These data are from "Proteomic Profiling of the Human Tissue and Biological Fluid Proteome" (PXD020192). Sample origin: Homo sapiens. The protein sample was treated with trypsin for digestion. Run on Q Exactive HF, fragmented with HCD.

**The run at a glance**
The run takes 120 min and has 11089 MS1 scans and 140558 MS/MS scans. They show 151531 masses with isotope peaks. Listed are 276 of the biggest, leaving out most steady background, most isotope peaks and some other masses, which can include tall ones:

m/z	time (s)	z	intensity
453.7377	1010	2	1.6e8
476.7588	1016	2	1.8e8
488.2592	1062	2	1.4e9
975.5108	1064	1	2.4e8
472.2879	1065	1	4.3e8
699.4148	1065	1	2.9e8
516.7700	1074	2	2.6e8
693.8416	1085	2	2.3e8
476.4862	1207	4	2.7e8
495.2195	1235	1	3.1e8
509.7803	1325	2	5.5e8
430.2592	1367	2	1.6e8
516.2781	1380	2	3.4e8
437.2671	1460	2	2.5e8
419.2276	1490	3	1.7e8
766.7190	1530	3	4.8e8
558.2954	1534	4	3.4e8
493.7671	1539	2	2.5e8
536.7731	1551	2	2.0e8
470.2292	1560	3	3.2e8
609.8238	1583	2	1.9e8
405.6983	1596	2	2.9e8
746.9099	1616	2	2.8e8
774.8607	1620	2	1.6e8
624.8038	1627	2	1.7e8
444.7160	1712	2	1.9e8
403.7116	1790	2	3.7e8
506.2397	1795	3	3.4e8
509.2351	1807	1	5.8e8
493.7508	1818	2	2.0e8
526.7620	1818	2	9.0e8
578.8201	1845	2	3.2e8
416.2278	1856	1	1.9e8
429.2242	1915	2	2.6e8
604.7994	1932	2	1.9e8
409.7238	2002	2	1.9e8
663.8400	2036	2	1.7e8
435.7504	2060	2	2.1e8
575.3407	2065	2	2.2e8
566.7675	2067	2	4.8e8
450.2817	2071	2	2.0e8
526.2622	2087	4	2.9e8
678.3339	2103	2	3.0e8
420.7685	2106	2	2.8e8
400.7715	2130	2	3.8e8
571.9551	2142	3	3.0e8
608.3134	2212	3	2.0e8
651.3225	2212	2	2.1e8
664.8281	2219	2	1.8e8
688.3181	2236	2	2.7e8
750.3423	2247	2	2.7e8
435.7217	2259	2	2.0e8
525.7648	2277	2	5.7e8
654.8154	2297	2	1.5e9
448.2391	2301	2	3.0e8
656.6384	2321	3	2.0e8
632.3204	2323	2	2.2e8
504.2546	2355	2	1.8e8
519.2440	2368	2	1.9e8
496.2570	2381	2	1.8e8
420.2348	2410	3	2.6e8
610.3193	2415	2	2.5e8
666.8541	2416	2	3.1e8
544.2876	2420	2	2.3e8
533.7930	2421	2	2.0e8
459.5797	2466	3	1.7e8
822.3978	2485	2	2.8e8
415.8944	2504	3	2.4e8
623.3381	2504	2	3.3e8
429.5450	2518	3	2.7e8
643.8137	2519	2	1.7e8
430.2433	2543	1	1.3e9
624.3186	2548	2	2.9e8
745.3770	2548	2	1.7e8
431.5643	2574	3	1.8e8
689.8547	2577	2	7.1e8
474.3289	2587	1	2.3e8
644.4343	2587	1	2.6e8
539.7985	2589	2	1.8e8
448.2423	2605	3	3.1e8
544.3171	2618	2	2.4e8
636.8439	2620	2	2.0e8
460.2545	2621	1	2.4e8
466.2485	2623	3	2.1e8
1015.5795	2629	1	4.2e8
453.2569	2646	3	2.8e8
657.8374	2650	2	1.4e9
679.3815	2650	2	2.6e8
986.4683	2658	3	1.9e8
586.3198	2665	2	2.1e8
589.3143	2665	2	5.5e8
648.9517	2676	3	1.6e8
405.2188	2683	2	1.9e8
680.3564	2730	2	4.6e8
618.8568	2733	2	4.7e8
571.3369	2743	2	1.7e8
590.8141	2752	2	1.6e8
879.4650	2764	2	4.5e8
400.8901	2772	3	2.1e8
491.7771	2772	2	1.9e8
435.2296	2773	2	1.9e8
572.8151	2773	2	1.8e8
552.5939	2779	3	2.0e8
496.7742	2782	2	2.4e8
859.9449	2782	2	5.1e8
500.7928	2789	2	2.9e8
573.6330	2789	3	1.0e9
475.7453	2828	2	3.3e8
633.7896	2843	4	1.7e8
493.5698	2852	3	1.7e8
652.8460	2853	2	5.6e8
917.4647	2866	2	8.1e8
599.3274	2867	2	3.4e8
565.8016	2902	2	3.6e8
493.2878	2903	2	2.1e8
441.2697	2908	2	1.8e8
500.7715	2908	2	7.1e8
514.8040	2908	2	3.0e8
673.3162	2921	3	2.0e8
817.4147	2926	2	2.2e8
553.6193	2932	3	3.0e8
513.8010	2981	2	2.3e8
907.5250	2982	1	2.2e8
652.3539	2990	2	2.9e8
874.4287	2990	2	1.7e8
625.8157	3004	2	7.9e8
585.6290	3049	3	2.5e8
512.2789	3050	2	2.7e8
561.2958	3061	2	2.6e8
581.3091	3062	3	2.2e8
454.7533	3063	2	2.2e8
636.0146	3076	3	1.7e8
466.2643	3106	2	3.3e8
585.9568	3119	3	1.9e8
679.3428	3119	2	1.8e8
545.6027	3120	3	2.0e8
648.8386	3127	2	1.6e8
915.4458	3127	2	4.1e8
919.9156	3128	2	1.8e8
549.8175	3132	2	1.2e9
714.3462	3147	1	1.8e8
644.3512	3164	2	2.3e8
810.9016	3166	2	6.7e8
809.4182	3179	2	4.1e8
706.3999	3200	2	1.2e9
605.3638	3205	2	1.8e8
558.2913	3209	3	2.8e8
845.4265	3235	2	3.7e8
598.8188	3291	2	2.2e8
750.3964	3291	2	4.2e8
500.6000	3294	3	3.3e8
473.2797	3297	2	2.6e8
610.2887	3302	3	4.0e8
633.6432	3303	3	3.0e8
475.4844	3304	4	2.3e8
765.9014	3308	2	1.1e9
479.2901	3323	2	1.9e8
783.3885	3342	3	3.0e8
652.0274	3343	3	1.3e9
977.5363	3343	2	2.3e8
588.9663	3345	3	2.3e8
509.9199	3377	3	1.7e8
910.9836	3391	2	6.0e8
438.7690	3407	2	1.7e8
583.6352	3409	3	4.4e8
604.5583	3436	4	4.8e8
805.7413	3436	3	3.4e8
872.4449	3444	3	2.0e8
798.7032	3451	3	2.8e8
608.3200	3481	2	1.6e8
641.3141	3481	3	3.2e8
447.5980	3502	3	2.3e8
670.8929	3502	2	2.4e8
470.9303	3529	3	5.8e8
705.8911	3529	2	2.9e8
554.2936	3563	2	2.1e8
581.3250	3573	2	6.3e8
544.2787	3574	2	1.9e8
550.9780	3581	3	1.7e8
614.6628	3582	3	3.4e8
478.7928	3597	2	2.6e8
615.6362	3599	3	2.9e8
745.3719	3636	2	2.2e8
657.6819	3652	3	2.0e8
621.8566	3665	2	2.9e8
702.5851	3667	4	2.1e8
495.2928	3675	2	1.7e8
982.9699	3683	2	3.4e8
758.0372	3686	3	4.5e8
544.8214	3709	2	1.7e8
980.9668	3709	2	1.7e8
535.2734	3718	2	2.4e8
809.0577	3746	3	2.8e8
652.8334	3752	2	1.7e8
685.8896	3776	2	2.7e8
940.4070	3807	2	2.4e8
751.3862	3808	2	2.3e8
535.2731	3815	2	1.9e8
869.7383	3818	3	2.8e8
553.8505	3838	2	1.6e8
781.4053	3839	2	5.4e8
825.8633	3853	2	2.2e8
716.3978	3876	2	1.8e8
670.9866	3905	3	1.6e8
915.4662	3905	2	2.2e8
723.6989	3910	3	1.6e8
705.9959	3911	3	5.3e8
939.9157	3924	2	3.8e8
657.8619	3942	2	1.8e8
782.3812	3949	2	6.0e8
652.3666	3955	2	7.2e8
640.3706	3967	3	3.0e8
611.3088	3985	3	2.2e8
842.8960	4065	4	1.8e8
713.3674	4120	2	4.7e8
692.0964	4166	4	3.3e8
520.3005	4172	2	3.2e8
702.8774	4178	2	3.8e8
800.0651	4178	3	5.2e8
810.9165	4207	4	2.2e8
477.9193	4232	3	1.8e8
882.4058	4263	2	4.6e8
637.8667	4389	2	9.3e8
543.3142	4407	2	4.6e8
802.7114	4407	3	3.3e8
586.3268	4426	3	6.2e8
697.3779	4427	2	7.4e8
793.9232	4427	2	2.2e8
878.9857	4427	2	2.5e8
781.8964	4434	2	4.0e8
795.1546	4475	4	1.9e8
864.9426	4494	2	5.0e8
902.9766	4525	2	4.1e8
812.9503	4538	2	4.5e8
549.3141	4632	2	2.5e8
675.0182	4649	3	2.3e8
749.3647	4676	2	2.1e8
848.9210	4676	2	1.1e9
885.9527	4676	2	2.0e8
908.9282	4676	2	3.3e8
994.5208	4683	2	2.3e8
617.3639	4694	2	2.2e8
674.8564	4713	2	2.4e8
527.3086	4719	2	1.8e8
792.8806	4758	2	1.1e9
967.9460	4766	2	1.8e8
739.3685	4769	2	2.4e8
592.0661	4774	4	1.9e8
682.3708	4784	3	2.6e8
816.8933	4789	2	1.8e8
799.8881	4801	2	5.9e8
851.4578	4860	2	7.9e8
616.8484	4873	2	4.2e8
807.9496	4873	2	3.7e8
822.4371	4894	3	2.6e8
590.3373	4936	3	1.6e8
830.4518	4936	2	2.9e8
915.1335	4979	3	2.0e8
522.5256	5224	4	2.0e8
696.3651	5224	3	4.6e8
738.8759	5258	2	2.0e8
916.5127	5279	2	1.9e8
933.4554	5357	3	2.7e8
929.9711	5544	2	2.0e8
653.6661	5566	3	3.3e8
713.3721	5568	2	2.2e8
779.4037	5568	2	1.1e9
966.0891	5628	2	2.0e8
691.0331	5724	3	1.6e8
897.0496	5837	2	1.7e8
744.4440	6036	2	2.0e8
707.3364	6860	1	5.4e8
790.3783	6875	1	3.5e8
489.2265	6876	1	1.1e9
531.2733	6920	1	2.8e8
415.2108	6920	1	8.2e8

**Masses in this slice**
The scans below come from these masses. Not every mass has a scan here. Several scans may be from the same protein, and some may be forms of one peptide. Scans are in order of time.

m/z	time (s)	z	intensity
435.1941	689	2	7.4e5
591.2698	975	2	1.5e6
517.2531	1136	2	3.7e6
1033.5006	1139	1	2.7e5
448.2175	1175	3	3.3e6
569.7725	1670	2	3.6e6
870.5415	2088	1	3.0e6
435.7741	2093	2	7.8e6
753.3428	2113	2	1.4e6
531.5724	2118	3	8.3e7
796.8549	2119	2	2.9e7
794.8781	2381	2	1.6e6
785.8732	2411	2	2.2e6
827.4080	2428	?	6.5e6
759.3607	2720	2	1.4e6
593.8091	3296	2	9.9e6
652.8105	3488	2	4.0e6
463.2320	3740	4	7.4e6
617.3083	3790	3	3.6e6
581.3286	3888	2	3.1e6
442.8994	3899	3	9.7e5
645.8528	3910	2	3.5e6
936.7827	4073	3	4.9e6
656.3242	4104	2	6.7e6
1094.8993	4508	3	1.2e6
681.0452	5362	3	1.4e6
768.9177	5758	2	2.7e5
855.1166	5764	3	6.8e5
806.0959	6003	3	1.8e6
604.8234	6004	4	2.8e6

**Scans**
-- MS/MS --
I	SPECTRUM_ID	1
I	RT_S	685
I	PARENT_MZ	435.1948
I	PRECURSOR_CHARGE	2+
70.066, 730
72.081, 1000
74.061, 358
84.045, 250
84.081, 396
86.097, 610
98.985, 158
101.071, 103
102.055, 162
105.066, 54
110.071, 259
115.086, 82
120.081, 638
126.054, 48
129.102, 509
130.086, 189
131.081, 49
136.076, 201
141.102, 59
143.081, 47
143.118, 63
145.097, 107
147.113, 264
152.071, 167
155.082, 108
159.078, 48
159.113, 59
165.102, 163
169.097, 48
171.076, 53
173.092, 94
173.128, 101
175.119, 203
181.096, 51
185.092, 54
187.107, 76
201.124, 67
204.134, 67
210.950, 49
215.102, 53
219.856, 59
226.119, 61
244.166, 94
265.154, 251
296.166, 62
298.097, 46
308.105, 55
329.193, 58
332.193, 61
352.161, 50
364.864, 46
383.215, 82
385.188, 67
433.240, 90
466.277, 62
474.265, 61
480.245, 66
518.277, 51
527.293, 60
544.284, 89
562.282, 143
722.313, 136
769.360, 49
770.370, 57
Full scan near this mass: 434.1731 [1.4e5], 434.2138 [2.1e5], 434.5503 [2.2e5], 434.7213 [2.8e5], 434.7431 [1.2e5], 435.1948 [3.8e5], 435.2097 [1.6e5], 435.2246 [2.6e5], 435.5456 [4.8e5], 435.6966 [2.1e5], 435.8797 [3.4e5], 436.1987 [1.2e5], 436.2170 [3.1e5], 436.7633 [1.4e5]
Identified fragments:
| m/z | ion |
|---|---|
| 147.113 | y1 |
| 204.134 | y2 |
| 332.193 | y4 |
| 433.240 | y5 |
| 562.282 | y6 |
| 722.313 | y7 |
| 308.105 | b2 |
| 129.102 | y1-H2O |
| 130.086 | y1-NH3 |
| 187.107 | y2-NH3 |
| 74.061 | imm T |
| 84.045 | imm E-H2O |
| 84.081 | imm K-NH3 |
| 102.055 | imm E |
| 120.081 | imm F |
Putative IDs:
- FC[Carbamidomethyl]ETGAGK | probable
Protein: Tubulin alpha-4A chain (TUBA4A, P68366)

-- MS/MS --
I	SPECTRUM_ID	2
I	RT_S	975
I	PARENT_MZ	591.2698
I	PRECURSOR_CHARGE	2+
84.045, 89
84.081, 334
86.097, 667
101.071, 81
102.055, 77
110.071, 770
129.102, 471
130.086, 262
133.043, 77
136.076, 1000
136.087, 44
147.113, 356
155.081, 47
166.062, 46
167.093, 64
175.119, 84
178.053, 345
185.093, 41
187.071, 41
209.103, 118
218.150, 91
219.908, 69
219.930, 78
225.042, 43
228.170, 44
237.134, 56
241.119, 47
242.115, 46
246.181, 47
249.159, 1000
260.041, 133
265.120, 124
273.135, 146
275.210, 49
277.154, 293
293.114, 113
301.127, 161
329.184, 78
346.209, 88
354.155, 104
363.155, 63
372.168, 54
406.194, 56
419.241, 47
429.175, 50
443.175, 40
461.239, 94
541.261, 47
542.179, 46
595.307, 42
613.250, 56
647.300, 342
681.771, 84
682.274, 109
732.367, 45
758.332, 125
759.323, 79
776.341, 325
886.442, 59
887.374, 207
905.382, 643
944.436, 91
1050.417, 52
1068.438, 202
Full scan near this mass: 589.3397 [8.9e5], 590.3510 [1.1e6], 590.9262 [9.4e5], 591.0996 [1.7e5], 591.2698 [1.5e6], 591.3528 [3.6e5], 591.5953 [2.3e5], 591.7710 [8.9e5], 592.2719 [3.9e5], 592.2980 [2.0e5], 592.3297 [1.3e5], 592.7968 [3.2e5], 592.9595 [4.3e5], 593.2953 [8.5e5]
Identified fragments:
| m/z | ion |
|---|---|
| 147.113 | y1 |
| 218.150 | y2 |
| 346.209 | y3 |
| 461.239 | y4 |
| 647.300 | y6 |
| 776.341 | y7 |
| 905.382 | y8 |
| 1068.438 | y9 |
| 277.154 | b2 |
| 406.194 | b3 |
| 129.102 | y1-H2O |
| 130.086 | y1-NH3 |
| 329.184 | y3-NH3 |
| 758.332 | y7-H2O |
| 759.323 | y7-NH3 |
| 887.374 | y8-H2O |
| 249.159 | a2 |
| 187.071 | int EG |
| 265.120 | int YE-CO |
| 293.114 | int YE |
| 84.045 | imm E-H2O |
| 84.081 | imm K-NH3 |
| 86.097 | imm L/I |
| 101.071 | imm Q |
| 102.055 | imm E |
| 136.076 | imm Y |
Putative IDs:
- LYEEGEDQAK | confident
Protein: Heat shock protein 105 kDa (HSPH1, Q92598)

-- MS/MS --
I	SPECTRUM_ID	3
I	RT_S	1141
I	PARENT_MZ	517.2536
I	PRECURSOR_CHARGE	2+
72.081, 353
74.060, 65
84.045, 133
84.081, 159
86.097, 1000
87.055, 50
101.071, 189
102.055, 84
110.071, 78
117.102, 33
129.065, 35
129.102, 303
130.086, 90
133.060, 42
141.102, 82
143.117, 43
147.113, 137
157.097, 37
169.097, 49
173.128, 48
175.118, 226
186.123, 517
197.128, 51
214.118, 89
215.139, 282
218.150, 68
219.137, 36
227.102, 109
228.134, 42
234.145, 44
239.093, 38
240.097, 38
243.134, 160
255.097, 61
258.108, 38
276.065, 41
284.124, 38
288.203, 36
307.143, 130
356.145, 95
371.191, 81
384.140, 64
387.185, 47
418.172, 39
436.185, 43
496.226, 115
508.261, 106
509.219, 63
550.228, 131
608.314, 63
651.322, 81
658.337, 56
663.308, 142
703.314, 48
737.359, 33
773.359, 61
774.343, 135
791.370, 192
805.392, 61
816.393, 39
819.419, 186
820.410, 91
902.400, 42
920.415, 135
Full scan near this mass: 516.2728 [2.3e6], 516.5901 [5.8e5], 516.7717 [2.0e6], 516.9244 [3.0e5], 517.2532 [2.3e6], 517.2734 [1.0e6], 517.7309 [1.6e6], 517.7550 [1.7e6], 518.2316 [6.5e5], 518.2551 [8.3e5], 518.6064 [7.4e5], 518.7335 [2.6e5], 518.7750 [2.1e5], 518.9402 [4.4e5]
Identified fragments:
| m/z | ion |
|---|---|
| 147.113 | y1 |
| 307.143 | y2 |
| 436.185 | y3 |
| 550.228 | y4 |
| 663.308 | y5 |
| 791.370 | y6 |
| 920.415 | y7 |
| 243.134 | b2 |
| 371.191 | b3 |
| 129.102 | y1-H2O |
| 130.086 | y1-NH3 |
| 418.172 | y3-H2O |
| 773.359 | y6-H2O |
| 774.343 | y6-NH3 |
| 387.185 | y6-H2O 2+ |
| 902.400 | y7-H2O |
| 215.139 | a2 |
| 84.045 | imm E-H2O |
| 84.081 | imm K-NH3 |
| 86.097 | imm L/I |
| 87.055 | imm N |
| 101.071 | imm Q |
| 102.055 | imm E |
Putative IDs:
- IEQLNEC[Carbamidomethyl]K | confident
Protein: Serine/threonine-protein phosphatase 2A catalytic subunit alpha isoform (PPP2CA, P67775)

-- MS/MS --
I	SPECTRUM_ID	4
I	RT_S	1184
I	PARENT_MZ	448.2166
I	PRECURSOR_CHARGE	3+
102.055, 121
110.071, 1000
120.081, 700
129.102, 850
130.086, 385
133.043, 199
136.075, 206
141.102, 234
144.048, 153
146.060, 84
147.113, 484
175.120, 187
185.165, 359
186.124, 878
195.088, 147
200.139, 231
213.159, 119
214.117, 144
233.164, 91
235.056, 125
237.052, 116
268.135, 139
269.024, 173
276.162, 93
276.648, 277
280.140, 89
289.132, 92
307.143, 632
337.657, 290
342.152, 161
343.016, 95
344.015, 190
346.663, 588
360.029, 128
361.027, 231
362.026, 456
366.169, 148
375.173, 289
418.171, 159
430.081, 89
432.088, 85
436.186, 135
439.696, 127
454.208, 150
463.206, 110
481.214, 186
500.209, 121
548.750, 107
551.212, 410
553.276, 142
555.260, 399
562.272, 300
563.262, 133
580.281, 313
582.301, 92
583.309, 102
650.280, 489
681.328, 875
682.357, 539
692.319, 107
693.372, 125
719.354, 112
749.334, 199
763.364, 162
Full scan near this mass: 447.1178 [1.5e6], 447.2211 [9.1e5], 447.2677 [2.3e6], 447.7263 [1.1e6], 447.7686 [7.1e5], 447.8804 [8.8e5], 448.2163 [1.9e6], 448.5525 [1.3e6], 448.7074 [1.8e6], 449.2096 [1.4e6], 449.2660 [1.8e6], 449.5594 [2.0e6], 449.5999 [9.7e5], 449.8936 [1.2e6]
Identified fragments:
| m/z | ion |
|---|---|
| 147.113 | y1 |
| 307.143 | y2 |
| 436.186 | y3 |
| 551.212 | y4 |
| 650.280 | y5 |
| 763.364 | y6 |
| 280.140 | b3 |
| 481.214 | b5 |
| 580.281 | b6 |
| 693.372 | b7 |
| 129.102 | y1-H2O |
| 130.086 | y1-NH3 |
| 289.132 | y2-H2O |
| 418.171 | y3-H2O |
| 463.206 | b5-H2O |
| 562.272 | b6-H2O |
| 102.055 | imm E |
| 110.071 | imm H |
| 133.043 | imm C(cam) |
Putative IDs:
- AAHNSVIVDEC[Carbamidomethyl]K | confident
Protein: Excitatory amino acid transporter 2 (SLC1A2, P43004)

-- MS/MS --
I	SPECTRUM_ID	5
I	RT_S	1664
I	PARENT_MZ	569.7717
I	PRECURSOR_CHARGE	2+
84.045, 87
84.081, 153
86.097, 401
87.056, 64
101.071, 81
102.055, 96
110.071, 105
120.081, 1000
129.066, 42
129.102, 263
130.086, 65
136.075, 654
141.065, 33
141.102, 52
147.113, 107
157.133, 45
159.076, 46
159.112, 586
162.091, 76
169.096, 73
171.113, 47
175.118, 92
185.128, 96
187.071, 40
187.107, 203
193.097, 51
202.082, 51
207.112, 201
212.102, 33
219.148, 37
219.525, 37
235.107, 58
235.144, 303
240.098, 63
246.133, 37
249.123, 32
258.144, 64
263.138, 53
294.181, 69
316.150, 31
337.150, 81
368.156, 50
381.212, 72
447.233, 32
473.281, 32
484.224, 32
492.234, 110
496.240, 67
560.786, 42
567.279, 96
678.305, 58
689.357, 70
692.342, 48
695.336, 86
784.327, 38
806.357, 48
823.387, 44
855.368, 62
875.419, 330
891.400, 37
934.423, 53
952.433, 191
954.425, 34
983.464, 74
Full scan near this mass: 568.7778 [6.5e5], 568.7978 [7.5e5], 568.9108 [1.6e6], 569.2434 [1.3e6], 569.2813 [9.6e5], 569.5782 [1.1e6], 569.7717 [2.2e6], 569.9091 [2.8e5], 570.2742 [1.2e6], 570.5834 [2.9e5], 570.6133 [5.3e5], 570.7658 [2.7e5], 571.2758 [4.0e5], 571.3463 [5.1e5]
Identified fragments:
| m/z | ion |
|---|---|
| 147.113 | y1 |
| 294.181 | y2 |
| 381.212 | y3 |
| 496.240 | y4 |
| 567.279 | y5 |
| 695.336 | y6 |
| 823.387 | y7 |
| 952.433 | y8 |
| 187.107 | b2 |
| 316.150 | b3 |
| 129.102 | y1-H2O |
| 130.086 | y1-NH3 |
| 678.305 | y6-NH3 |
| 934.423 | y8-H2O |
| 169.096 | b2-H2O |
| 159.112 | a2 |
| 84.045 | imm E-H2O |
| 84.081 | imm K-NH3 |
| 101.071 | imm Q |
| 102.055 | imm E |
| 120.081 | imm F |
Putative IDs:
- SVEQQADSFK | confident
Protein: Dynamin-like GTPase OPA1, mitochondrial (OPA1, O60313)

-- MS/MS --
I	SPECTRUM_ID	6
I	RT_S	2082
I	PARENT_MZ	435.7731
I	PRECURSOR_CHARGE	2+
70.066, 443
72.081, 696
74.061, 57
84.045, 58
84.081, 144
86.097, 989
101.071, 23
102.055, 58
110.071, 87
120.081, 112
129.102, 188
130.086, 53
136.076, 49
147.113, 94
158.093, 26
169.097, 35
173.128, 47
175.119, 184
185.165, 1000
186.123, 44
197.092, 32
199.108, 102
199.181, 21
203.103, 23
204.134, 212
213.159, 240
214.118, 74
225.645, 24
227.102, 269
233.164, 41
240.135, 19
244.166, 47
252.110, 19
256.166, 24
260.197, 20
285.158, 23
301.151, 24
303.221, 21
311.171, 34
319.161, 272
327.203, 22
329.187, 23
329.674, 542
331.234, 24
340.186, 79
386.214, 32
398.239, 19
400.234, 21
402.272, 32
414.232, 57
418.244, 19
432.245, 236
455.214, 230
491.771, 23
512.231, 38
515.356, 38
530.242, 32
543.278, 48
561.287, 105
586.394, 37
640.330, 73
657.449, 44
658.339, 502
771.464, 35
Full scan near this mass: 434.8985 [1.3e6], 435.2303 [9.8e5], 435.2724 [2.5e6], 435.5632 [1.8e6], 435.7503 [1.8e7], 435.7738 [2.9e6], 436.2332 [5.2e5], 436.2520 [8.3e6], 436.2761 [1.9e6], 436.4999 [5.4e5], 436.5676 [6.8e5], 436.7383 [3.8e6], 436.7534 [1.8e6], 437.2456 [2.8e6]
Identified fragments:
| m/z | ion |
|---|---|
| 147.113 | y1 |
| 260.197 | y2 |
| 331.234 | y3 |
| 402.272 | y4 |
| 515.356 | y5 |
| 586.394 | y6 |
| 214.118 | b2 |
| 285.158 | b3 |
| 129.102 | y1-H2O |
| 130.086 | y1-NH3 |
| 197.092 | b2-NH3 |
| 186.123 | a2 |
| 256.166 | int AAI |
| 327.203 | int AAIA |
| 72.081 | imm V |
| 84.081 | imm K-NH3 |
| 86.097 | imm L/I |
Putative IDs:
- VNAAIAAIK | confident
Protein: Tubulin alpha-4A chain (TUBA4A, P68366)

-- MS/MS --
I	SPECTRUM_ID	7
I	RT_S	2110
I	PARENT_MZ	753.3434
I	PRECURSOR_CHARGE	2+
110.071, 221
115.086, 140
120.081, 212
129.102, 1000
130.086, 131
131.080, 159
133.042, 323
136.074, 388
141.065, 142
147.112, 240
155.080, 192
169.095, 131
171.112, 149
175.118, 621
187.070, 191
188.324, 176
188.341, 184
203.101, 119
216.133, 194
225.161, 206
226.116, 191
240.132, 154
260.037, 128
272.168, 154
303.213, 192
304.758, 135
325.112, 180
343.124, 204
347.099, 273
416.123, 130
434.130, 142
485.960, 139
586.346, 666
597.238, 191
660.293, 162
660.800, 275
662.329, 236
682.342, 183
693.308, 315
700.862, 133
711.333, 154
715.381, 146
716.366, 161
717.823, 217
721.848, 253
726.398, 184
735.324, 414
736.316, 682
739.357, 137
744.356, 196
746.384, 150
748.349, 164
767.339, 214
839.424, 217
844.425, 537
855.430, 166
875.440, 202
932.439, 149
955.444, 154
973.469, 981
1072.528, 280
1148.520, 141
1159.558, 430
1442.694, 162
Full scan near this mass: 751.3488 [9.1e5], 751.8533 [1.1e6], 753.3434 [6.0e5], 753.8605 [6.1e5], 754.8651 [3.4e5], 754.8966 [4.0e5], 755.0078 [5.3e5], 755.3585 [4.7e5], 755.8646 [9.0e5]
Identified fragments:
| m/z | ion |
|---|---|
| 175.118 | y1 |
| 303.213 | y2 |
| 586.346 | y4 |
| 715.381 | y5 |
| 844.425 | y6 |
| 973.469 | y7 |
| 1072.528 | y8 |
| 1159.558 | y9 |
| 660.293 | y10 2+ |
| 717.823 | y11 2+ |
| 187.070 | b2 |
| 347.099 | b3 |
| 434.130 | b4 |
| 955.444 | y7-H2O |
| 416.123 | b4-H2O |
| 133.042 | imm C(cam) |
Putative IDs:
- ADC[Carbamidomethyl]SVEEEPWKR | confident
Protein: Excitatory amino acid transporter 2 (SLC1A2, P43004)

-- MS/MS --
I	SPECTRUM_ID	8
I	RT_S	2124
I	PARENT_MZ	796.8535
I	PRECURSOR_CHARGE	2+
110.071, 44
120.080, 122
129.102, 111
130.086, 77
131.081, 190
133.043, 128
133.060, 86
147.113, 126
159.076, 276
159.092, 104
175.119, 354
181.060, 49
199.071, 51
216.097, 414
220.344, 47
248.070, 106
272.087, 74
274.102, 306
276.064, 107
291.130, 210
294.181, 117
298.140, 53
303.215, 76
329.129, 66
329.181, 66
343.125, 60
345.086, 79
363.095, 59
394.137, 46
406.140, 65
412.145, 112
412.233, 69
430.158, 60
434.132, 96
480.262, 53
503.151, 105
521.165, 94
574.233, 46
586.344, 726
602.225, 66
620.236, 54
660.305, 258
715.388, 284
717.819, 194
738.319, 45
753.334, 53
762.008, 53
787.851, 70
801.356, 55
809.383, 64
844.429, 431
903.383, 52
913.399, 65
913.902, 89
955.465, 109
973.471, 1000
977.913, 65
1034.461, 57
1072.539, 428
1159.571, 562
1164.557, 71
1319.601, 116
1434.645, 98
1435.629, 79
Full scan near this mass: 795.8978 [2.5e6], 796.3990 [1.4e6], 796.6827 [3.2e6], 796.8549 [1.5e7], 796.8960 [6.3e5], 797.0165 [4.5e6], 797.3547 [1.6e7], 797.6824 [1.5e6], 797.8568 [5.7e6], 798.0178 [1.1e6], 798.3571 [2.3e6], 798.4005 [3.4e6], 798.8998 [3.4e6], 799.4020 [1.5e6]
Compared with scan 7, this peptide measures about 87.02 Da heavier. Shared peaks include scan 7's y4, y5, y6, y7, y8, y9, y10 2+ and y11 2+.
Identified fragments:
| m/z | ion |
|---|---|
| 175.119 | y1 |
| 303.215 | y2 |
| 586.344 | y4 |
| 715.388 | y5 |
| 844.429 | y6 |
| 973.471 | y7 |
| 1072.539 | y8 |
| 1159.571 | y9 |
| 1319.601 | y10 |
| 660.305 | y10 2+ |
| 717.819 | y11 2+ |
| 753.334 | y12 2+ |
| 159.076 | b2 |
| 274.102 | b3 |
| 434.132 | b4 |
| 521.165 | b5 |
| 620.236 | b6 |
| 955.465 | y7-H2O |
| 503.151 | b5-H2O |
| 602.225 | b6-H2O |
| 131.081 | a2 |
| 406.140 | a4 |
| 787.851 | precursor-H2O 2+ |
| 248.070 | int C[Carbamidomethyl]S |
| 276.064 | int DC[Carbamidomethyl] |
| 345.086 | int DC[Carbamidomethyl]S-H2O |
| 363.095 | int DC[Carbamidomethyl]S |
| 412.233 | int PWK |
| 133.043 | imm C(cam) |
| 159.092 | imm W |
Putative IDs:
- SADC[Carbamidomethyl]SVEEEPWKR | confident
Protein: Excitatory amino acid transporter 2 (SLC1A2, P43004)

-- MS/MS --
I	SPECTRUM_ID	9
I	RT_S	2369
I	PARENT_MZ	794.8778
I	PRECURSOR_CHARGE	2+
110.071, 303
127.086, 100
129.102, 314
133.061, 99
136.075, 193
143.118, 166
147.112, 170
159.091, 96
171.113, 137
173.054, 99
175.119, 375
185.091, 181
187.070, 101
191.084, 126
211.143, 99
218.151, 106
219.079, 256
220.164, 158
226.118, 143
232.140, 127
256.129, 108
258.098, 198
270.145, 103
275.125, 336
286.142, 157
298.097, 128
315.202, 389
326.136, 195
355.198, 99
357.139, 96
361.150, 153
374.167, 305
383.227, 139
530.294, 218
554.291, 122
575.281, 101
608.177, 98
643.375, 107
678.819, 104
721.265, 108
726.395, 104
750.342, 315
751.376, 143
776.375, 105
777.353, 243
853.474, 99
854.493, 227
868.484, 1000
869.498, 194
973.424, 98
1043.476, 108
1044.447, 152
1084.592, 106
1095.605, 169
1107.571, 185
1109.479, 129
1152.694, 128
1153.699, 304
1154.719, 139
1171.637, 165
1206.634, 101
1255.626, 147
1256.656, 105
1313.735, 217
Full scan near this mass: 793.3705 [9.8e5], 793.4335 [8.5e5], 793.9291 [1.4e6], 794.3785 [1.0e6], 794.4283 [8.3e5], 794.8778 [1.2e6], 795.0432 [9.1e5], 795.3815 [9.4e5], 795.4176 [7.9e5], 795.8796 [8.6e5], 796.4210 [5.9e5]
Identified fragments:
| m/z | ion |
|---|---|
| 147.112 | y1 |
| 218.151 | y2 |
| 315.202 | y3 |
| 530.294 | y5 |
| 643.375 | y6 |
| 868.484 | y8 |
| 1095.605 | y11 |
| 1255.626 | y12 |
| 219.079 | b2 |
| 608.177 | b6 |
| 721.265 | b7 |
| 129.102 | y1-H2O |
| 191.084 | a2 |
| 554.291 | int PQISQ |
Putative IDs:
- M[Oxidation]ADC[Carbamidomethyl]GGLPQISQPAK | confident
Protein: Protein NDRG1 (NDRG1, Q92597)

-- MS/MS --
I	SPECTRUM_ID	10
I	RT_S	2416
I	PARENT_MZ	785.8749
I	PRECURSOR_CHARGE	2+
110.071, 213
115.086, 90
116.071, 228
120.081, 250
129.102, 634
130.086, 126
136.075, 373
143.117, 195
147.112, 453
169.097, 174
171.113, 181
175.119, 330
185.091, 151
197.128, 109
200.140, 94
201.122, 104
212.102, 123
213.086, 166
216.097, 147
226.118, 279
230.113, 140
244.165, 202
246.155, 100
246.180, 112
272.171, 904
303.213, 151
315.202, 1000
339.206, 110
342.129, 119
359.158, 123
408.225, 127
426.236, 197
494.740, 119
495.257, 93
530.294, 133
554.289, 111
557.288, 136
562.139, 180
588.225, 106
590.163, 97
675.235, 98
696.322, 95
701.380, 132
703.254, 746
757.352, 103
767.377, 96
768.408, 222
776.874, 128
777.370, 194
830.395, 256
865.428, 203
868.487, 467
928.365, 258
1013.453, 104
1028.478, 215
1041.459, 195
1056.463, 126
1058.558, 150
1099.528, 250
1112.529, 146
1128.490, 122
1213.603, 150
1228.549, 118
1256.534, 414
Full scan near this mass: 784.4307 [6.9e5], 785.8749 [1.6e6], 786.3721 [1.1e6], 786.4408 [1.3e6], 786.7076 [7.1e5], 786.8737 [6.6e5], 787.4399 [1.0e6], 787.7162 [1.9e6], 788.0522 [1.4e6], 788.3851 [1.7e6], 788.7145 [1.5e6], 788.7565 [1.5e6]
Compared with scan 9, the neutral mass is about 18.01 Da lighter. The peaks in common include that scan's y1, y3, y5 and y8. Moved by the same mass: that scan's b6 to 590.163, b7 to 703.254.
Identified fragments:
| m/z | ion |
|---|---|
| 147.112 | y1 |
| 315.202 | y3 |
| 530.294 | y5 |
| 868.487 | y8 |
| 590.163 | b6 |
| 703.254 | b7 |
| 928.365 | b9 |
| 1041.459 | b10 |
| 1128.490 | b11 |
| 1256.534 | b12 |
| 129.102 | y1-H2O |
| 130.086 | y1-NH3 |
| 200.140 | y2-H2O |
| 201.122 | y2-NH3 |
| 426.236 | y4-NH3 |
| 1013.453 | a10 |
| 1228.549 | a12 |
| 776.874 | precursor-H2O 2+ |
| 777.370 | precursor-NH3 2+ |
| 554.289 | int PQISQ |
Putative IDs:
- M[Oxidation]AD[Dehydrated]C[Carbamidomethyl]GGLPQISQPAK | probable
Protein: Protein NDRG1 (NDRG1, Q92597)

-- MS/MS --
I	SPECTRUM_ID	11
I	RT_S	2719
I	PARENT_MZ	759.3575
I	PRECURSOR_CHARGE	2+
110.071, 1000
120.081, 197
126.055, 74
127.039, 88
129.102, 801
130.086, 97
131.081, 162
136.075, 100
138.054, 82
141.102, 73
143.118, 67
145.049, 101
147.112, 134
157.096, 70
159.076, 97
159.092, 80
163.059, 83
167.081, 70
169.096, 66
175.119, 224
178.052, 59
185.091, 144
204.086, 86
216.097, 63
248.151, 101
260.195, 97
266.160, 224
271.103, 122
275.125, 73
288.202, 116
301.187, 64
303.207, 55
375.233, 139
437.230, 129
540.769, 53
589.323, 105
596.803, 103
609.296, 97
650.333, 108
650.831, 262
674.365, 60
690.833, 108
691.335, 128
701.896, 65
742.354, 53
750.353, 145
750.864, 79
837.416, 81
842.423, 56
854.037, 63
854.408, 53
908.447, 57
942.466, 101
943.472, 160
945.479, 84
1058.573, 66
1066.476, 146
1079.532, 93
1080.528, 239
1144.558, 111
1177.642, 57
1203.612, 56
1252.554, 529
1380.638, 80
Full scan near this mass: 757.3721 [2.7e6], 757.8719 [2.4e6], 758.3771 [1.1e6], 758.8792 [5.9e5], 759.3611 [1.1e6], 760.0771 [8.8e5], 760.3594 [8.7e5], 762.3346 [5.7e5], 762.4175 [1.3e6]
Identified fragments:
| m/z | ion |
|---|---|
| 175.119 | y1 |
| 288.202 | y2 |
| 375.233 | y3 |
| 837.416 | y7 |
| 1066.476 | y9 |
| 1252.554 | y10 |
| 1380.638 | y11 |
| 690.833 | y11 2+ |
| 266.160 | b2 |
| 248.151 | b2-H2O |
| 750.353 | precursor-H2O 2+ |
| 110.071 | imm H |
| 120.081 | imm F |
| 159.092 | imm W |
| 691.335 | y11 2+ iso1 |
Putative IDs:
- HKWNDFAEDSLR | confident
Protein: Dynamin-like GTPase OPA1, mitochondrial (OPA1, O60313)

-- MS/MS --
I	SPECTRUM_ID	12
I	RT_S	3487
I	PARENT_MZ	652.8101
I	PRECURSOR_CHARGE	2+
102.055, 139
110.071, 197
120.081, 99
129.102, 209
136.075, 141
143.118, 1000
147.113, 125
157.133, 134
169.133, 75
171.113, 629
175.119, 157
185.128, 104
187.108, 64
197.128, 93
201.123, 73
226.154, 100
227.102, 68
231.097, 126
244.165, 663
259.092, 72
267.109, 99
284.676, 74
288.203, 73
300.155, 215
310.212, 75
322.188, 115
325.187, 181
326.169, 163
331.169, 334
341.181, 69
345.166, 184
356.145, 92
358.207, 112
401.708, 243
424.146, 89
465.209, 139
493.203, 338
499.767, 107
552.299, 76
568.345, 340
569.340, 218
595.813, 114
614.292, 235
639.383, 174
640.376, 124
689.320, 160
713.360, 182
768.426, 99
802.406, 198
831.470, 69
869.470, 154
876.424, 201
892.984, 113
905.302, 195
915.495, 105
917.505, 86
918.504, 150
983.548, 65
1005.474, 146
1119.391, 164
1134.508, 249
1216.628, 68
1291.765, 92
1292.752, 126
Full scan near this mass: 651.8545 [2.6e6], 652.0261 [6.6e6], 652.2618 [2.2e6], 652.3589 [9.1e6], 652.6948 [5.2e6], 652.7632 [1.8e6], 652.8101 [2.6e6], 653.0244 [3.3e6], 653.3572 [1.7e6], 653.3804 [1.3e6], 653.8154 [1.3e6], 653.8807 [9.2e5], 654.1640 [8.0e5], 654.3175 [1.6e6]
Identified fragments:
| m/z | ion |
|---|---|
| 175.119 | y1 |
| 322.188 | y2 |
| 614.292 | y4 |
| 713.360 | y5 |
| 876.424 | y6 |
| 1005.474 | y7 |
| 1134.508 | y8 |
| 171.113 | b2 |
| 300.155 | b3 |
| 143.118 | a2 |
| 102.055 | imm E |
| 120.081 | imm F |
| 136.075 | imm Y |
Putative IDs:
- AVEEYVYEFR | confident
Protein: Heat shock protein 105 kDa (HSPH1, Q92598)

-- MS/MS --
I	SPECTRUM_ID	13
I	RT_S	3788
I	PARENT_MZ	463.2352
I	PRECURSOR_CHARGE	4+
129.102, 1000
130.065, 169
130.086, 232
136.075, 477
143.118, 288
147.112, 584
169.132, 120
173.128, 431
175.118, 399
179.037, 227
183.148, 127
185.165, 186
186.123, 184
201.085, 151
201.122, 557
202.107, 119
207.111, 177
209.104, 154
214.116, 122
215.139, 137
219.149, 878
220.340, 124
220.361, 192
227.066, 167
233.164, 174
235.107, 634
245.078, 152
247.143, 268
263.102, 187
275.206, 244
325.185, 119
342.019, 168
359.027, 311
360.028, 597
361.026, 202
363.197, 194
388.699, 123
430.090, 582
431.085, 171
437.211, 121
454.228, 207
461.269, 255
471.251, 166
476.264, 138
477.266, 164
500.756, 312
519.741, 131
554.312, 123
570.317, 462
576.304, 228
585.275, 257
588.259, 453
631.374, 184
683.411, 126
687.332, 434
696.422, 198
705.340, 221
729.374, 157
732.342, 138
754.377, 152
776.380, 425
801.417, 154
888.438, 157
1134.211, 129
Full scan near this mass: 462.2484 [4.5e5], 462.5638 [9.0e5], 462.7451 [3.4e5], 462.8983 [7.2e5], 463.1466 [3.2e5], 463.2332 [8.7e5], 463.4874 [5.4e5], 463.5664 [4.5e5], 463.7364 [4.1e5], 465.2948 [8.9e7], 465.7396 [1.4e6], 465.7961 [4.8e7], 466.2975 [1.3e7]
Identified fragments:
| m/z | ion |
|---|---|
| 147.112 | y1 |
| 275.206 | y2 |
| 461.269 | y4 |
| 576.304 | y5 |
| 705.340 | y6 |
| 776.380 | y7 |
| 388.699 | y7 2+ |
| 519.741 | y9 2+ |
| 214.116 | b2 |
| 471.251 | b4 |
| 570.317 | b5 |
| 683.411 | b6 |
| 129.102 | y1-H2O |
| 130.086 | y1-NH3 |
| 687.332 | y6-H2O |
| 325.185 | b3-NH3 |
| 454.228 | b4-NH3 |
| 186.123 | a2 |
Putative IDs:
- NVKEVLEDFAEDGEKK | confident
Protein: Dynamin-like GTPase OPA1, mitochondrial (OPA1, O60313)

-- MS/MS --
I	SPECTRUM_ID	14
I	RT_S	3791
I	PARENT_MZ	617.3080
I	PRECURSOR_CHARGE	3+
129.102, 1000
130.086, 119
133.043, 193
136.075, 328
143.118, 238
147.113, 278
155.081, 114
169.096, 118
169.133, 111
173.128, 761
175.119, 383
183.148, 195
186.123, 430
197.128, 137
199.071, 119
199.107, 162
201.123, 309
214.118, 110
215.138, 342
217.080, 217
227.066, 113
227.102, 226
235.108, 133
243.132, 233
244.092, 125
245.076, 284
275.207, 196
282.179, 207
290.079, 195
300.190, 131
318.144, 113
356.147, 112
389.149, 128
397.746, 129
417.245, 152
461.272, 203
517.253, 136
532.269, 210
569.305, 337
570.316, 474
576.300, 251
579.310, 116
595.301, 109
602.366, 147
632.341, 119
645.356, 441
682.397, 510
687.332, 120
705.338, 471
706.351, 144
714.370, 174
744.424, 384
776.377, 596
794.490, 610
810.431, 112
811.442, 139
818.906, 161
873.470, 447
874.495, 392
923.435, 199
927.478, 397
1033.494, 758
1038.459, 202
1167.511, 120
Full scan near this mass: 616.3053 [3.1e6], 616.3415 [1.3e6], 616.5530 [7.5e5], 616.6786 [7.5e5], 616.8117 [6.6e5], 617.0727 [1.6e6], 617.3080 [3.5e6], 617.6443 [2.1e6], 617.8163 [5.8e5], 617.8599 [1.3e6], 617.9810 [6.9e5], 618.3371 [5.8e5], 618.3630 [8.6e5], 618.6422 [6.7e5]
The same neutral mass as scan 13, at another charge and at about the same time. Shared peaks include that scan's b2, b5, y1, y2, y4, y5, y6 and y7.
Identified fragments:
| m/z | ion |
|---|---|
| 147.113 | y1 |
| 275.207 | y2 |
| 461.272 | y4 |
| 576.300 | y5 |
| 705.338 | y6 |
| 776.377 | y7 |
| 923.435 | y8 |
| 1038.459 | y9 |
| 1167.511 | y10 |
| 818.906 | y14 2+ |
| 214.118 | b2 |
| 570.316 | b5 |
| 927.478 | b8 |
| 129.102 | y1-H2O |
| 130.086 | y1-NH3 |
| 687.332 | y6-H2O |
| 186.123 | a2 |
Putative IDs:
- NVKEVLEDFAEDGEKK | confident
Protein: Dynamin-like GTPase OPA1, mitochondrial (OPA1, O60313)

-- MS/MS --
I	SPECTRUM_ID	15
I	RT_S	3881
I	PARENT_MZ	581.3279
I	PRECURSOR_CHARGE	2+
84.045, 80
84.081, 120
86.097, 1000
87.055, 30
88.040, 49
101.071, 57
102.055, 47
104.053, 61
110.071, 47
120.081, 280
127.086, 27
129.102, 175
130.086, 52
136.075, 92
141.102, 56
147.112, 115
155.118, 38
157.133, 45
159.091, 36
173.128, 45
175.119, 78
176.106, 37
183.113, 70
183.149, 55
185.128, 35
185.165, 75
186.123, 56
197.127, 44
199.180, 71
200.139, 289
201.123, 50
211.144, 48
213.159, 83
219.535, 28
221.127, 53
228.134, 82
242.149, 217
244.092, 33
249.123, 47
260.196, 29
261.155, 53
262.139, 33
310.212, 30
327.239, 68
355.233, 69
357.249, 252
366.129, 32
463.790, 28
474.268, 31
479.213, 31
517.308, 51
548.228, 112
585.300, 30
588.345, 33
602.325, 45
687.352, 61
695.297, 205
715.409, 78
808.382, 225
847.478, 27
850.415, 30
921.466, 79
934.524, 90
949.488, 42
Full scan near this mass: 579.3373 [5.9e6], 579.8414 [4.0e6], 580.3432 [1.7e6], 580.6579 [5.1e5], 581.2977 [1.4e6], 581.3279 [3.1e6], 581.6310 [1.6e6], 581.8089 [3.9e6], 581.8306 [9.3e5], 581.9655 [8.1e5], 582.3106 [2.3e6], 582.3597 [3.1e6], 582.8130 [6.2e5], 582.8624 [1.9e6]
Identified fragments:
| m/z | ion |
|---|---|
| 147.112 | y1 |
| 260.196 | y2 |
| 357.249 | y3 |
| 934.524 | y8 |
| 228.134 | b2 |
| 129.102 | y1-H2O |
| 130.086 | y1-NH3 |
| 87.055 | a1 |
| 200.139 | a2 |
| 310.212 | int LVP |
| 366.129 | int SYD |
| 479.213 | int LSYD |
| 84.081 | imm K-NH3 |
| 86.097 | imm L/I |
| 88.040 | imm D |
| 136.075 | imm Y |
Putative IDs:
- NLSYDLVPLK | likely
Protein: Heat shock protein 105 kDa (HSPH1, Q92598), if the peptide is right

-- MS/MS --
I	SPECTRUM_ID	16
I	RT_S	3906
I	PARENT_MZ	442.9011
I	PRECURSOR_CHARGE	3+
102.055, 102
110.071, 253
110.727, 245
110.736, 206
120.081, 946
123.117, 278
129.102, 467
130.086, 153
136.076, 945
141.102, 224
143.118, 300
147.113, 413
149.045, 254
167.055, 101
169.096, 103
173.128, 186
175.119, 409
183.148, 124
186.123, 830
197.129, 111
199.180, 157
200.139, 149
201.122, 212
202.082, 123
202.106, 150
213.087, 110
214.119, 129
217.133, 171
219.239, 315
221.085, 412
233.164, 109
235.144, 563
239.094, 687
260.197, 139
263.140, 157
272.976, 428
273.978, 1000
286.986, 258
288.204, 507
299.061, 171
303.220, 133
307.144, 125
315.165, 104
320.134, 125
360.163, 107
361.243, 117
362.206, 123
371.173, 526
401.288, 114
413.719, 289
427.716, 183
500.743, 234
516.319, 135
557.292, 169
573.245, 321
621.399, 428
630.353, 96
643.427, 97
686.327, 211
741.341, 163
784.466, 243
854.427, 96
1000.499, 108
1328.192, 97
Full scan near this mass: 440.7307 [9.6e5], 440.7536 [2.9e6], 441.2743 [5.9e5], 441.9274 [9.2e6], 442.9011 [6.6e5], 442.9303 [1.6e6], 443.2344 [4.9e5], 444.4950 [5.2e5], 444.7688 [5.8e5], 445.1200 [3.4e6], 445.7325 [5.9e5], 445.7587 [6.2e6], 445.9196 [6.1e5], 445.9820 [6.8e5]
Identified fragments:
| m/z | ion |
|---|---|
| 147.113 | y1 |
| 307.144 | y2 |
| 573.245 | y4 |
| 686.327 | y5 |
| 1000.499 | y8 |
| 500.743 | y8 2+ |
| 557.292 | y9 2+ |
| 214.119 | b2 |
| 129.102 | y1-H2O |
| 130.086 | y1-NH3 |
| 186.123 | a2 |
| 102.055 | imm E |
| 110.071 | imm H |
Putative IDs:
- NVLSNLLHEC[Carbamidomethyl]K | confident
Protein: Tumor necrosis factor alpha-induced protein 8-like protein 3 (TNFAIP8L3, Q5GJ75)

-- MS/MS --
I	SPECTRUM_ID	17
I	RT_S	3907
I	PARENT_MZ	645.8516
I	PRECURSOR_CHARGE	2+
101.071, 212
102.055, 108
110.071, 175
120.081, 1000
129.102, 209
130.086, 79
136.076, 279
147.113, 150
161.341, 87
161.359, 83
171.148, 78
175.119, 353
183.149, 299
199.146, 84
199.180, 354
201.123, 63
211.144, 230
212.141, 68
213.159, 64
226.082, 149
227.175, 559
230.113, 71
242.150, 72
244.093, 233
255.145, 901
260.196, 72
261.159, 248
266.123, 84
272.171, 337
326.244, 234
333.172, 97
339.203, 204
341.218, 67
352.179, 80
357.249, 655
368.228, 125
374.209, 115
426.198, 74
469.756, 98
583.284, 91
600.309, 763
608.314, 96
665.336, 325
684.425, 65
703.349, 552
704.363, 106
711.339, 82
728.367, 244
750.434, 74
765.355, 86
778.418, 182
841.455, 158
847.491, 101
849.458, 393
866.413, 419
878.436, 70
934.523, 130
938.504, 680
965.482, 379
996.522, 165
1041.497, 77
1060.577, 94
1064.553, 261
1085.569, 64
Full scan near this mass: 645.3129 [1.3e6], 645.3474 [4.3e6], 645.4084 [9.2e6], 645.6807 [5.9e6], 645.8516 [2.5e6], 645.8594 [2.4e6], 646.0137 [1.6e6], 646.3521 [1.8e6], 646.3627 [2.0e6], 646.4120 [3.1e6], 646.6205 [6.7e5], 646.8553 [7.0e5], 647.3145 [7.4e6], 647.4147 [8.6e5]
Identified fragments:
| m/z | ion |
|---|---|
| 147.113 | y1 |
| 260.196 | y2 |
| 357.249 | y3 |
| 684.425 | y6 |
| 847.491 | y7 |
| 934.523 | y8 |
| 244.093 | b2 |
| 129.102 | y1-H2O |
| 130.086 | y1-NH3 |
| 226.082 | b2-H2O |
| 426.198 | b4-H2O |
| 102.055 | a1 |
| 136.076 | imm Y |
Putative IDs:
- ENLSYDLVPLK | probable
Protein: Heat shock protein 105 kDa (HSPH1, Q92598)

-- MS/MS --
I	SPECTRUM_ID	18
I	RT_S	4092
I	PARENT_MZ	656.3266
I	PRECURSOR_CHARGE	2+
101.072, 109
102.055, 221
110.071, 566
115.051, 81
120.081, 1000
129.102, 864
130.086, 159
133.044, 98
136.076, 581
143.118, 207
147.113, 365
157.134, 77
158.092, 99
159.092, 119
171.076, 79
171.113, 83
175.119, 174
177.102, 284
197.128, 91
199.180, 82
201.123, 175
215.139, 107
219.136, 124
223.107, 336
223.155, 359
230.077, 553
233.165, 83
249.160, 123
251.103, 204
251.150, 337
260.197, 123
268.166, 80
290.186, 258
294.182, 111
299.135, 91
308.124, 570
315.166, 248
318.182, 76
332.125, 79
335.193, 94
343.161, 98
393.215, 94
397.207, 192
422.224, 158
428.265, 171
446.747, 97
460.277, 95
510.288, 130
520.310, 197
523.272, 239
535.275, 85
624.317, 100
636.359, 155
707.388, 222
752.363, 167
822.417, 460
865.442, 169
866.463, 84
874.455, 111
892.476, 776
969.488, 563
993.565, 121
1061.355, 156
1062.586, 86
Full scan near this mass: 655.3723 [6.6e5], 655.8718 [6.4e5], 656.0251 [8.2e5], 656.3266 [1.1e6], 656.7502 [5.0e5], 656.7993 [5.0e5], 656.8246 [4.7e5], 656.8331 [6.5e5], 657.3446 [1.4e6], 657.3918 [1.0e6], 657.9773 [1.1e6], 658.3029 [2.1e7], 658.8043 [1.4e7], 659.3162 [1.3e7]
Identified fragments:
| m/z | ion |
|---|---|
| 147.113 | y1 |
| 335.193 | y3 |
| 422.224 | y4 |
| 523.272 | y5 |
| 636.359 | y6 |
| 707.388 | y7 |
| 822.417 | y8 |
| 969.488 | y9 |
| 115.051 | b2 |
| 230.077 | b3 |
| 343.161 | b4 |
| 129.102 | y1-H2O |
| 130.086 | y1-NH3 |
| 315.166 | a4 |
| 120.081 | imm F |
Putative IDs:
- GGDLFDAITSSTK | confident
Protein: Serine/threonine-protein kinase DCLK2 (DCLK2, Q8N568)
Likely interfering peptide: SYGIPFIETSAK, charge 2, m/z 656.85; its peaks: b2 251.103, b3 308.124, y5 535.275, y8 892.476, y10 1062.586

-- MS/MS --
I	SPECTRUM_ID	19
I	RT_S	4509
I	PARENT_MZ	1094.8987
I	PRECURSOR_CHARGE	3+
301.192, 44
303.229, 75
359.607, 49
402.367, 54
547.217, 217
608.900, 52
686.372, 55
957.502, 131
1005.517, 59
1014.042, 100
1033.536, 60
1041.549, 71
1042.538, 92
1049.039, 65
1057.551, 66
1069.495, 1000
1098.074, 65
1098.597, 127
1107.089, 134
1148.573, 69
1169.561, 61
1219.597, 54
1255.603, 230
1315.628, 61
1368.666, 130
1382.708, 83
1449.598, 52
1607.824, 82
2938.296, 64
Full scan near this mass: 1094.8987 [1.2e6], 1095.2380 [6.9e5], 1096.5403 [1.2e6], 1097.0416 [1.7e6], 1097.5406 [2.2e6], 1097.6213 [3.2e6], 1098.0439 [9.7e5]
Identified fragments:
| m/z | ion |
|---|---|
| 1069.495 | y9 |
| 1255.603 | y11 |
| 1368.666 | y12 |
| 1148.573 | y20 2+ |
| 957.502 | b17 2+ |
| 1014.042 | b18 2+ |
| 1057.551 | b19 2+ |
| 1107.089 | b20 2+ |
| 1005.517 | b18-NH3 2+ |
| 1049.039 | b19-NH3 2+ |
| 1098.074 | b20-H2O 2+ |
| 1098.597 | b20-NH3 2+ |
Putative IDs:
- LKETAENSLKKPVTDC[Carbamidomethyl]VISVPSFFTDAER picked at isotope +1 | possible
Protein: Heat shock protein 105 kDa (HSPH1, Q92598), if the peptide is right

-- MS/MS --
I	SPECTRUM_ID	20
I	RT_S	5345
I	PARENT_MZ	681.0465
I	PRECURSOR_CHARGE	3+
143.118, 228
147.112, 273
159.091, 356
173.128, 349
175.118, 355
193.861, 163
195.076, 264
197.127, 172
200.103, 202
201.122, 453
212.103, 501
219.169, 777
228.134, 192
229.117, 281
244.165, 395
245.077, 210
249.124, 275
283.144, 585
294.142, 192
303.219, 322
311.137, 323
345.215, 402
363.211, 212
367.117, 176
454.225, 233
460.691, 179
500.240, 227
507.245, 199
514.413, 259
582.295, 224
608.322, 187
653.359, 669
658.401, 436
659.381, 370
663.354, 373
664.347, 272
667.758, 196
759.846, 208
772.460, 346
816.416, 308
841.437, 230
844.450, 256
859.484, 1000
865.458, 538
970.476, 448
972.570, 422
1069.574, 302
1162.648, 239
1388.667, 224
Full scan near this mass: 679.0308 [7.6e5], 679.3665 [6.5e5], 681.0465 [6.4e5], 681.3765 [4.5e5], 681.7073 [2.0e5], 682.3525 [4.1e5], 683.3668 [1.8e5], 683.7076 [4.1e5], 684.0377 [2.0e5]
Identified fragments:
| m/z | ion |
|---|---|
| 147.112 | y1 |
| 244.165 | y2 |
| 345.215 | y3 |
| 659.381 | y6 |
| 772.460 | y7 |
| 859.484 | y8 |
| 972.570 | y9 |
| 500.240 | b4 |
| 841.437 | b7 |
| 970.476 | b8 |
Putative IDs:
- [Carbamidomethyl]-AKNEILDEVISLSQVTPK | possible
- AK[Carbamidomethyl]NEILDEVISLSQVTPK | unlikely
- AKNE[Carbamidomethyl]ILDEVISLSQVTPK | unlikely
The doubt is over which residue is modified.
Protein: Dynamin-like GTPase OPA1, mitochondrial (OPA1, O60313), if the peptide is right

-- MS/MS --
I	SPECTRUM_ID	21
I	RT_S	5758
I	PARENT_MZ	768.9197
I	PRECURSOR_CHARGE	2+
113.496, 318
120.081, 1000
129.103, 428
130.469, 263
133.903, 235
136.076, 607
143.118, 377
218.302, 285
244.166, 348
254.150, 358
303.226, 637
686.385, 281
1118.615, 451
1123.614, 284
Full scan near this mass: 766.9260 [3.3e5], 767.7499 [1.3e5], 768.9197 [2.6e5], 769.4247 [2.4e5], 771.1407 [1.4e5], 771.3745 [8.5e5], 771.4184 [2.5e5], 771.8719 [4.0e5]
Identified fragments:
| m/z | ion |
|---|---|
| 244.166 | y2 |
| 1123.614 | y8 |
| 129.103 | y1-H2O |
Putative IDs:
- KDLGWKWIHEPK | possible
Protein: Transforming growth factor beta-1 proprotein (TGFB1, P01137), if the peptide is right

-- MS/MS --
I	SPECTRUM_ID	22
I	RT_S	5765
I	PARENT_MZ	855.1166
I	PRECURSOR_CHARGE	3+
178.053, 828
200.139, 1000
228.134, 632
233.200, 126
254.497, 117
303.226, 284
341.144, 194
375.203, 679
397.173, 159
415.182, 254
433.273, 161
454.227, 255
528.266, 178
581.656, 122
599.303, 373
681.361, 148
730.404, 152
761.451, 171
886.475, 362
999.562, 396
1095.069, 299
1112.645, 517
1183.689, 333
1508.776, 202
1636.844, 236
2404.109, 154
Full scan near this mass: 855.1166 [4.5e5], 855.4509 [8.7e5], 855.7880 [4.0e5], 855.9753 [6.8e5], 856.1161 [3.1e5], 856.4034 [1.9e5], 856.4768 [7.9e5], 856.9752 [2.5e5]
Identified fragments:
| m/z | ion |
|---|---|
| 433.273 | y3 |
| 761.451 | y6 |
| 1508.776 | y12 |
| 1636.844 | y13 |
| 1095.069 | y18 2+ |
| 228.134 | b2 |
| 375.203 | b3 |
| 1112.645 | y9-H2O |
| 200.139 | a2 |
| 341.144 | int PEN |
| 454.227 | int PENL |
Putative IDs:
- NLFPENLVQAC[Carbamidomethyl]FQQIQTVTK[Carbamidomethyl]K | unlikely
Protein: Excitatory amino acid transporter 2 (SLC1A2, P43004), if the peptide is right

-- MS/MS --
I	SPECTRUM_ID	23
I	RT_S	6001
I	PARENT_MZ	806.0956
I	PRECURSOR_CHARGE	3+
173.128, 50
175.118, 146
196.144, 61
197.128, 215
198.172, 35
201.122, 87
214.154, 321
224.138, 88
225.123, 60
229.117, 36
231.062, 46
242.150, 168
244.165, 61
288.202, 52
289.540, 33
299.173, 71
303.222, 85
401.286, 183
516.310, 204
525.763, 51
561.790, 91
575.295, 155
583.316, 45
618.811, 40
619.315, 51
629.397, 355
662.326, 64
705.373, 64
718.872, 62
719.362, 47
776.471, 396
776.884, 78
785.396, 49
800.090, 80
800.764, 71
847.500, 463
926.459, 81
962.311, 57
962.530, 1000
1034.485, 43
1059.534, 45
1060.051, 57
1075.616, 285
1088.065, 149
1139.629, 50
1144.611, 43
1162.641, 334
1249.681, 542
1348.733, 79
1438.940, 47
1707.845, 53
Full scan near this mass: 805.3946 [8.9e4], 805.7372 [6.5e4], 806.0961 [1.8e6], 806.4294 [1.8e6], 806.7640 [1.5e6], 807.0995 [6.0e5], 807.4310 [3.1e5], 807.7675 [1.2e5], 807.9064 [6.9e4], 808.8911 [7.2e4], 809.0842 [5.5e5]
Identified fragments:
| m/z | ion |
|---|---|
| 175.118 | y1 |
| 288.202 | y2 |
| 401.286 | y3 |
| 516.310 | y4 |
| 629.397 | y5 |
| 776.471 | y6 |
| 847.500 | y7 |
| 962.530 | y8 |
| 1075.616 | y9 |
| 1162.641 | y10 |
| 1249.681 | y11 |
| 1348.733 | y12 |
| 1707.845 | y15 |
| 1088.065 | y20 2+ |
| 1144.611 | y21 2+ |
| 242.150 | b2 |
| 299.173 | b3 |
| 785.396 | b15 2+ |
| 224.138 | b2-H2O |
| 225.123 | b2-NH3 |
| 525.763 | b10-H2O 2+ |
| 575.295 | b11-H2O 2+ |
| 618.811 | b12-H2O 2+ |
| 619.315 | b12-NH3 2+ |
| 662.326 | b13-H2O 2+ |
| 718.872 | b14-H2O 2+ |
| 719.362 | b14-NH3 2+ |
| 776.884 | b15-NH3 2+ |
| 214.154 | a2 |
| 800.090 | precursor-H2O 3+ |
| 173.128 | int SL-CO |
| 201.122 | int SL |
| 229.117 | int EV |
| 231.062 | int N[Deamidated]D |
Putative IDs:
- QLGPGKKN[Deamidated]DEVSSLDAFLDLIR | probable
Protein: Excitatory amino acid transporter 2 (SLC1A2, P43004)

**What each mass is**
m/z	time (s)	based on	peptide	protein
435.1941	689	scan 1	FC[Carbamidomethyl]ETGAGK	TUBA4A
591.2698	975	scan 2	LYEEGEDQAK	HSPH1
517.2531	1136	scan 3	IEQLNEC[Carbamidomethyl]K	PPP2CA
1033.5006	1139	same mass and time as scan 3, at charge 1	IEQLNEC[Carbamidomethyl]K	PPP2CA
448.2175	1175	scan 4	AAHNSVIVDEC[Carbamidomethyl]K	SLC1A2
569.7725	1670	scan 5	SVEQQADSFK	OPA1
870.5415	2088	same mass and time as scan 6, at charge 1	VNAAIAAIK	TUBA4A
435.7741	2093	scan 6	VNAAIAAIK	TUBA4A
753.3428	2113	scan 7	ADC[Carbamidomethyl]SVEEEPWKR	SLC1A2
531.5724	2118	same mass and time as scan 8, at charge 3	SADC[Carbamidomethyl]SVEEEPWKR	SLC1A2
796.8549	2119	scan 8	SADC[Carbamidomethyl]SVEEEPWKR	SLC1A2
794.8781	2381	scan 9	M[Oxidation]ADC[Carbamidomethyl]GGLPQISQPAK	NDRG1
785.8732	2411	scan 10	M[Oxidation]AD[Dehydrated]C[Carbamidomethyl]GGLPQISQPAK	NDRG1
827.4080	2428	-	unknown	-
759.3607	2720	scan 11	HKWNDFAEDSLR	OPA1
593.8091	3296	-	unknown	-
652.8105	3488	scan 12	AVEEYVYEFR	HSPH1
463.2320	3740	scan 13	NVKEVLEDFAEDGEKK	OPA1
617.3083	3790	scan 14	NVKEVLEDFAEDGEKK	OPA1
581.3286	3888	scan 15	NLSYDLVPLK (uncertain)	HSPH1, if the peptide is right
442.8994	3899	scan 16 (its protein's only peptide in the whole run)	NVLSNLLHEC[Carbamidomethyl]K	TNFAIP8L3 (rests on one peptide)
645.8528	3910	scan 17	ENLSYDLVPLK	HSPH1
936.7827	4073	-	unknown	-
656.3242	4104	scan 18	GGDLFDAITSSTK	DCLK2
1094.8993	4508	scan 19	LKETAENSLKKPVTDC[Carbamidomethyl]VISVPSFFTDAER picked at isotope +1 (uncertain)	HSPH1, if the peptide is right
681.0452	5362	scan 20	[Carbamidomethyl]-AKNEILDEVISLSQVTPK (uncertain)	OPA1, if the peptide is right
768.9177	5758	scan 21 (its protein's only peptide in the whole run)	KDLGWKWIHEPK (uncertain)	TGFB1, if the peptide is right (rests on one peptide)
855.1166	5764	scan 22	NLFPENLVQAC[Carbamidomethyl]FQQIQTVTK[Carbamidomethyl]K (only a guess)	SLC1A2, if the peptide is right
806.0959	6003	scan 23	QLGPGKKN[Deamidated]DEVSSLDAFLDLIR	SLC1A2
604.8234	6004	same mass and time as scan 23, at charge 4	QLGPGKKN[Deamidated]DEVSSLDAFLDLIR	SLC1A2

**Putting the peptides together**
- Scans 1 and 6: 2 peptides of Tubulin alpha-4A chain (TUBA4A, P68366). These scans cover residues 53-60 and 328-336 of its 448 residues.
- Scans 2, 12 and 17: 3 peptides of Heat shock protein 105 kDa (HSPH1, Q92598). These scans cover residues 85-95, 637-646 and 676-685 of its 858 residues. Scans 15 and 19 may belong here too.
- Scans 4, 7, 8 and 23: 4 peptides of Excitatory amino acid transporter 2 (SLC1A2, P43004). These scans cover residues 152-173, 540-551 and 560-572 of its 574 residues. Scan 22 may belong here too.
- Scans 5, 11, 13 and 14: 3 peptides of Dynamin-like GTPase OPA1, mitochondrial (OPA1, O60313). These scans cover residues 559-568, 712-723 and 909-924 of its 960 residues. Scan 20 may belong here too.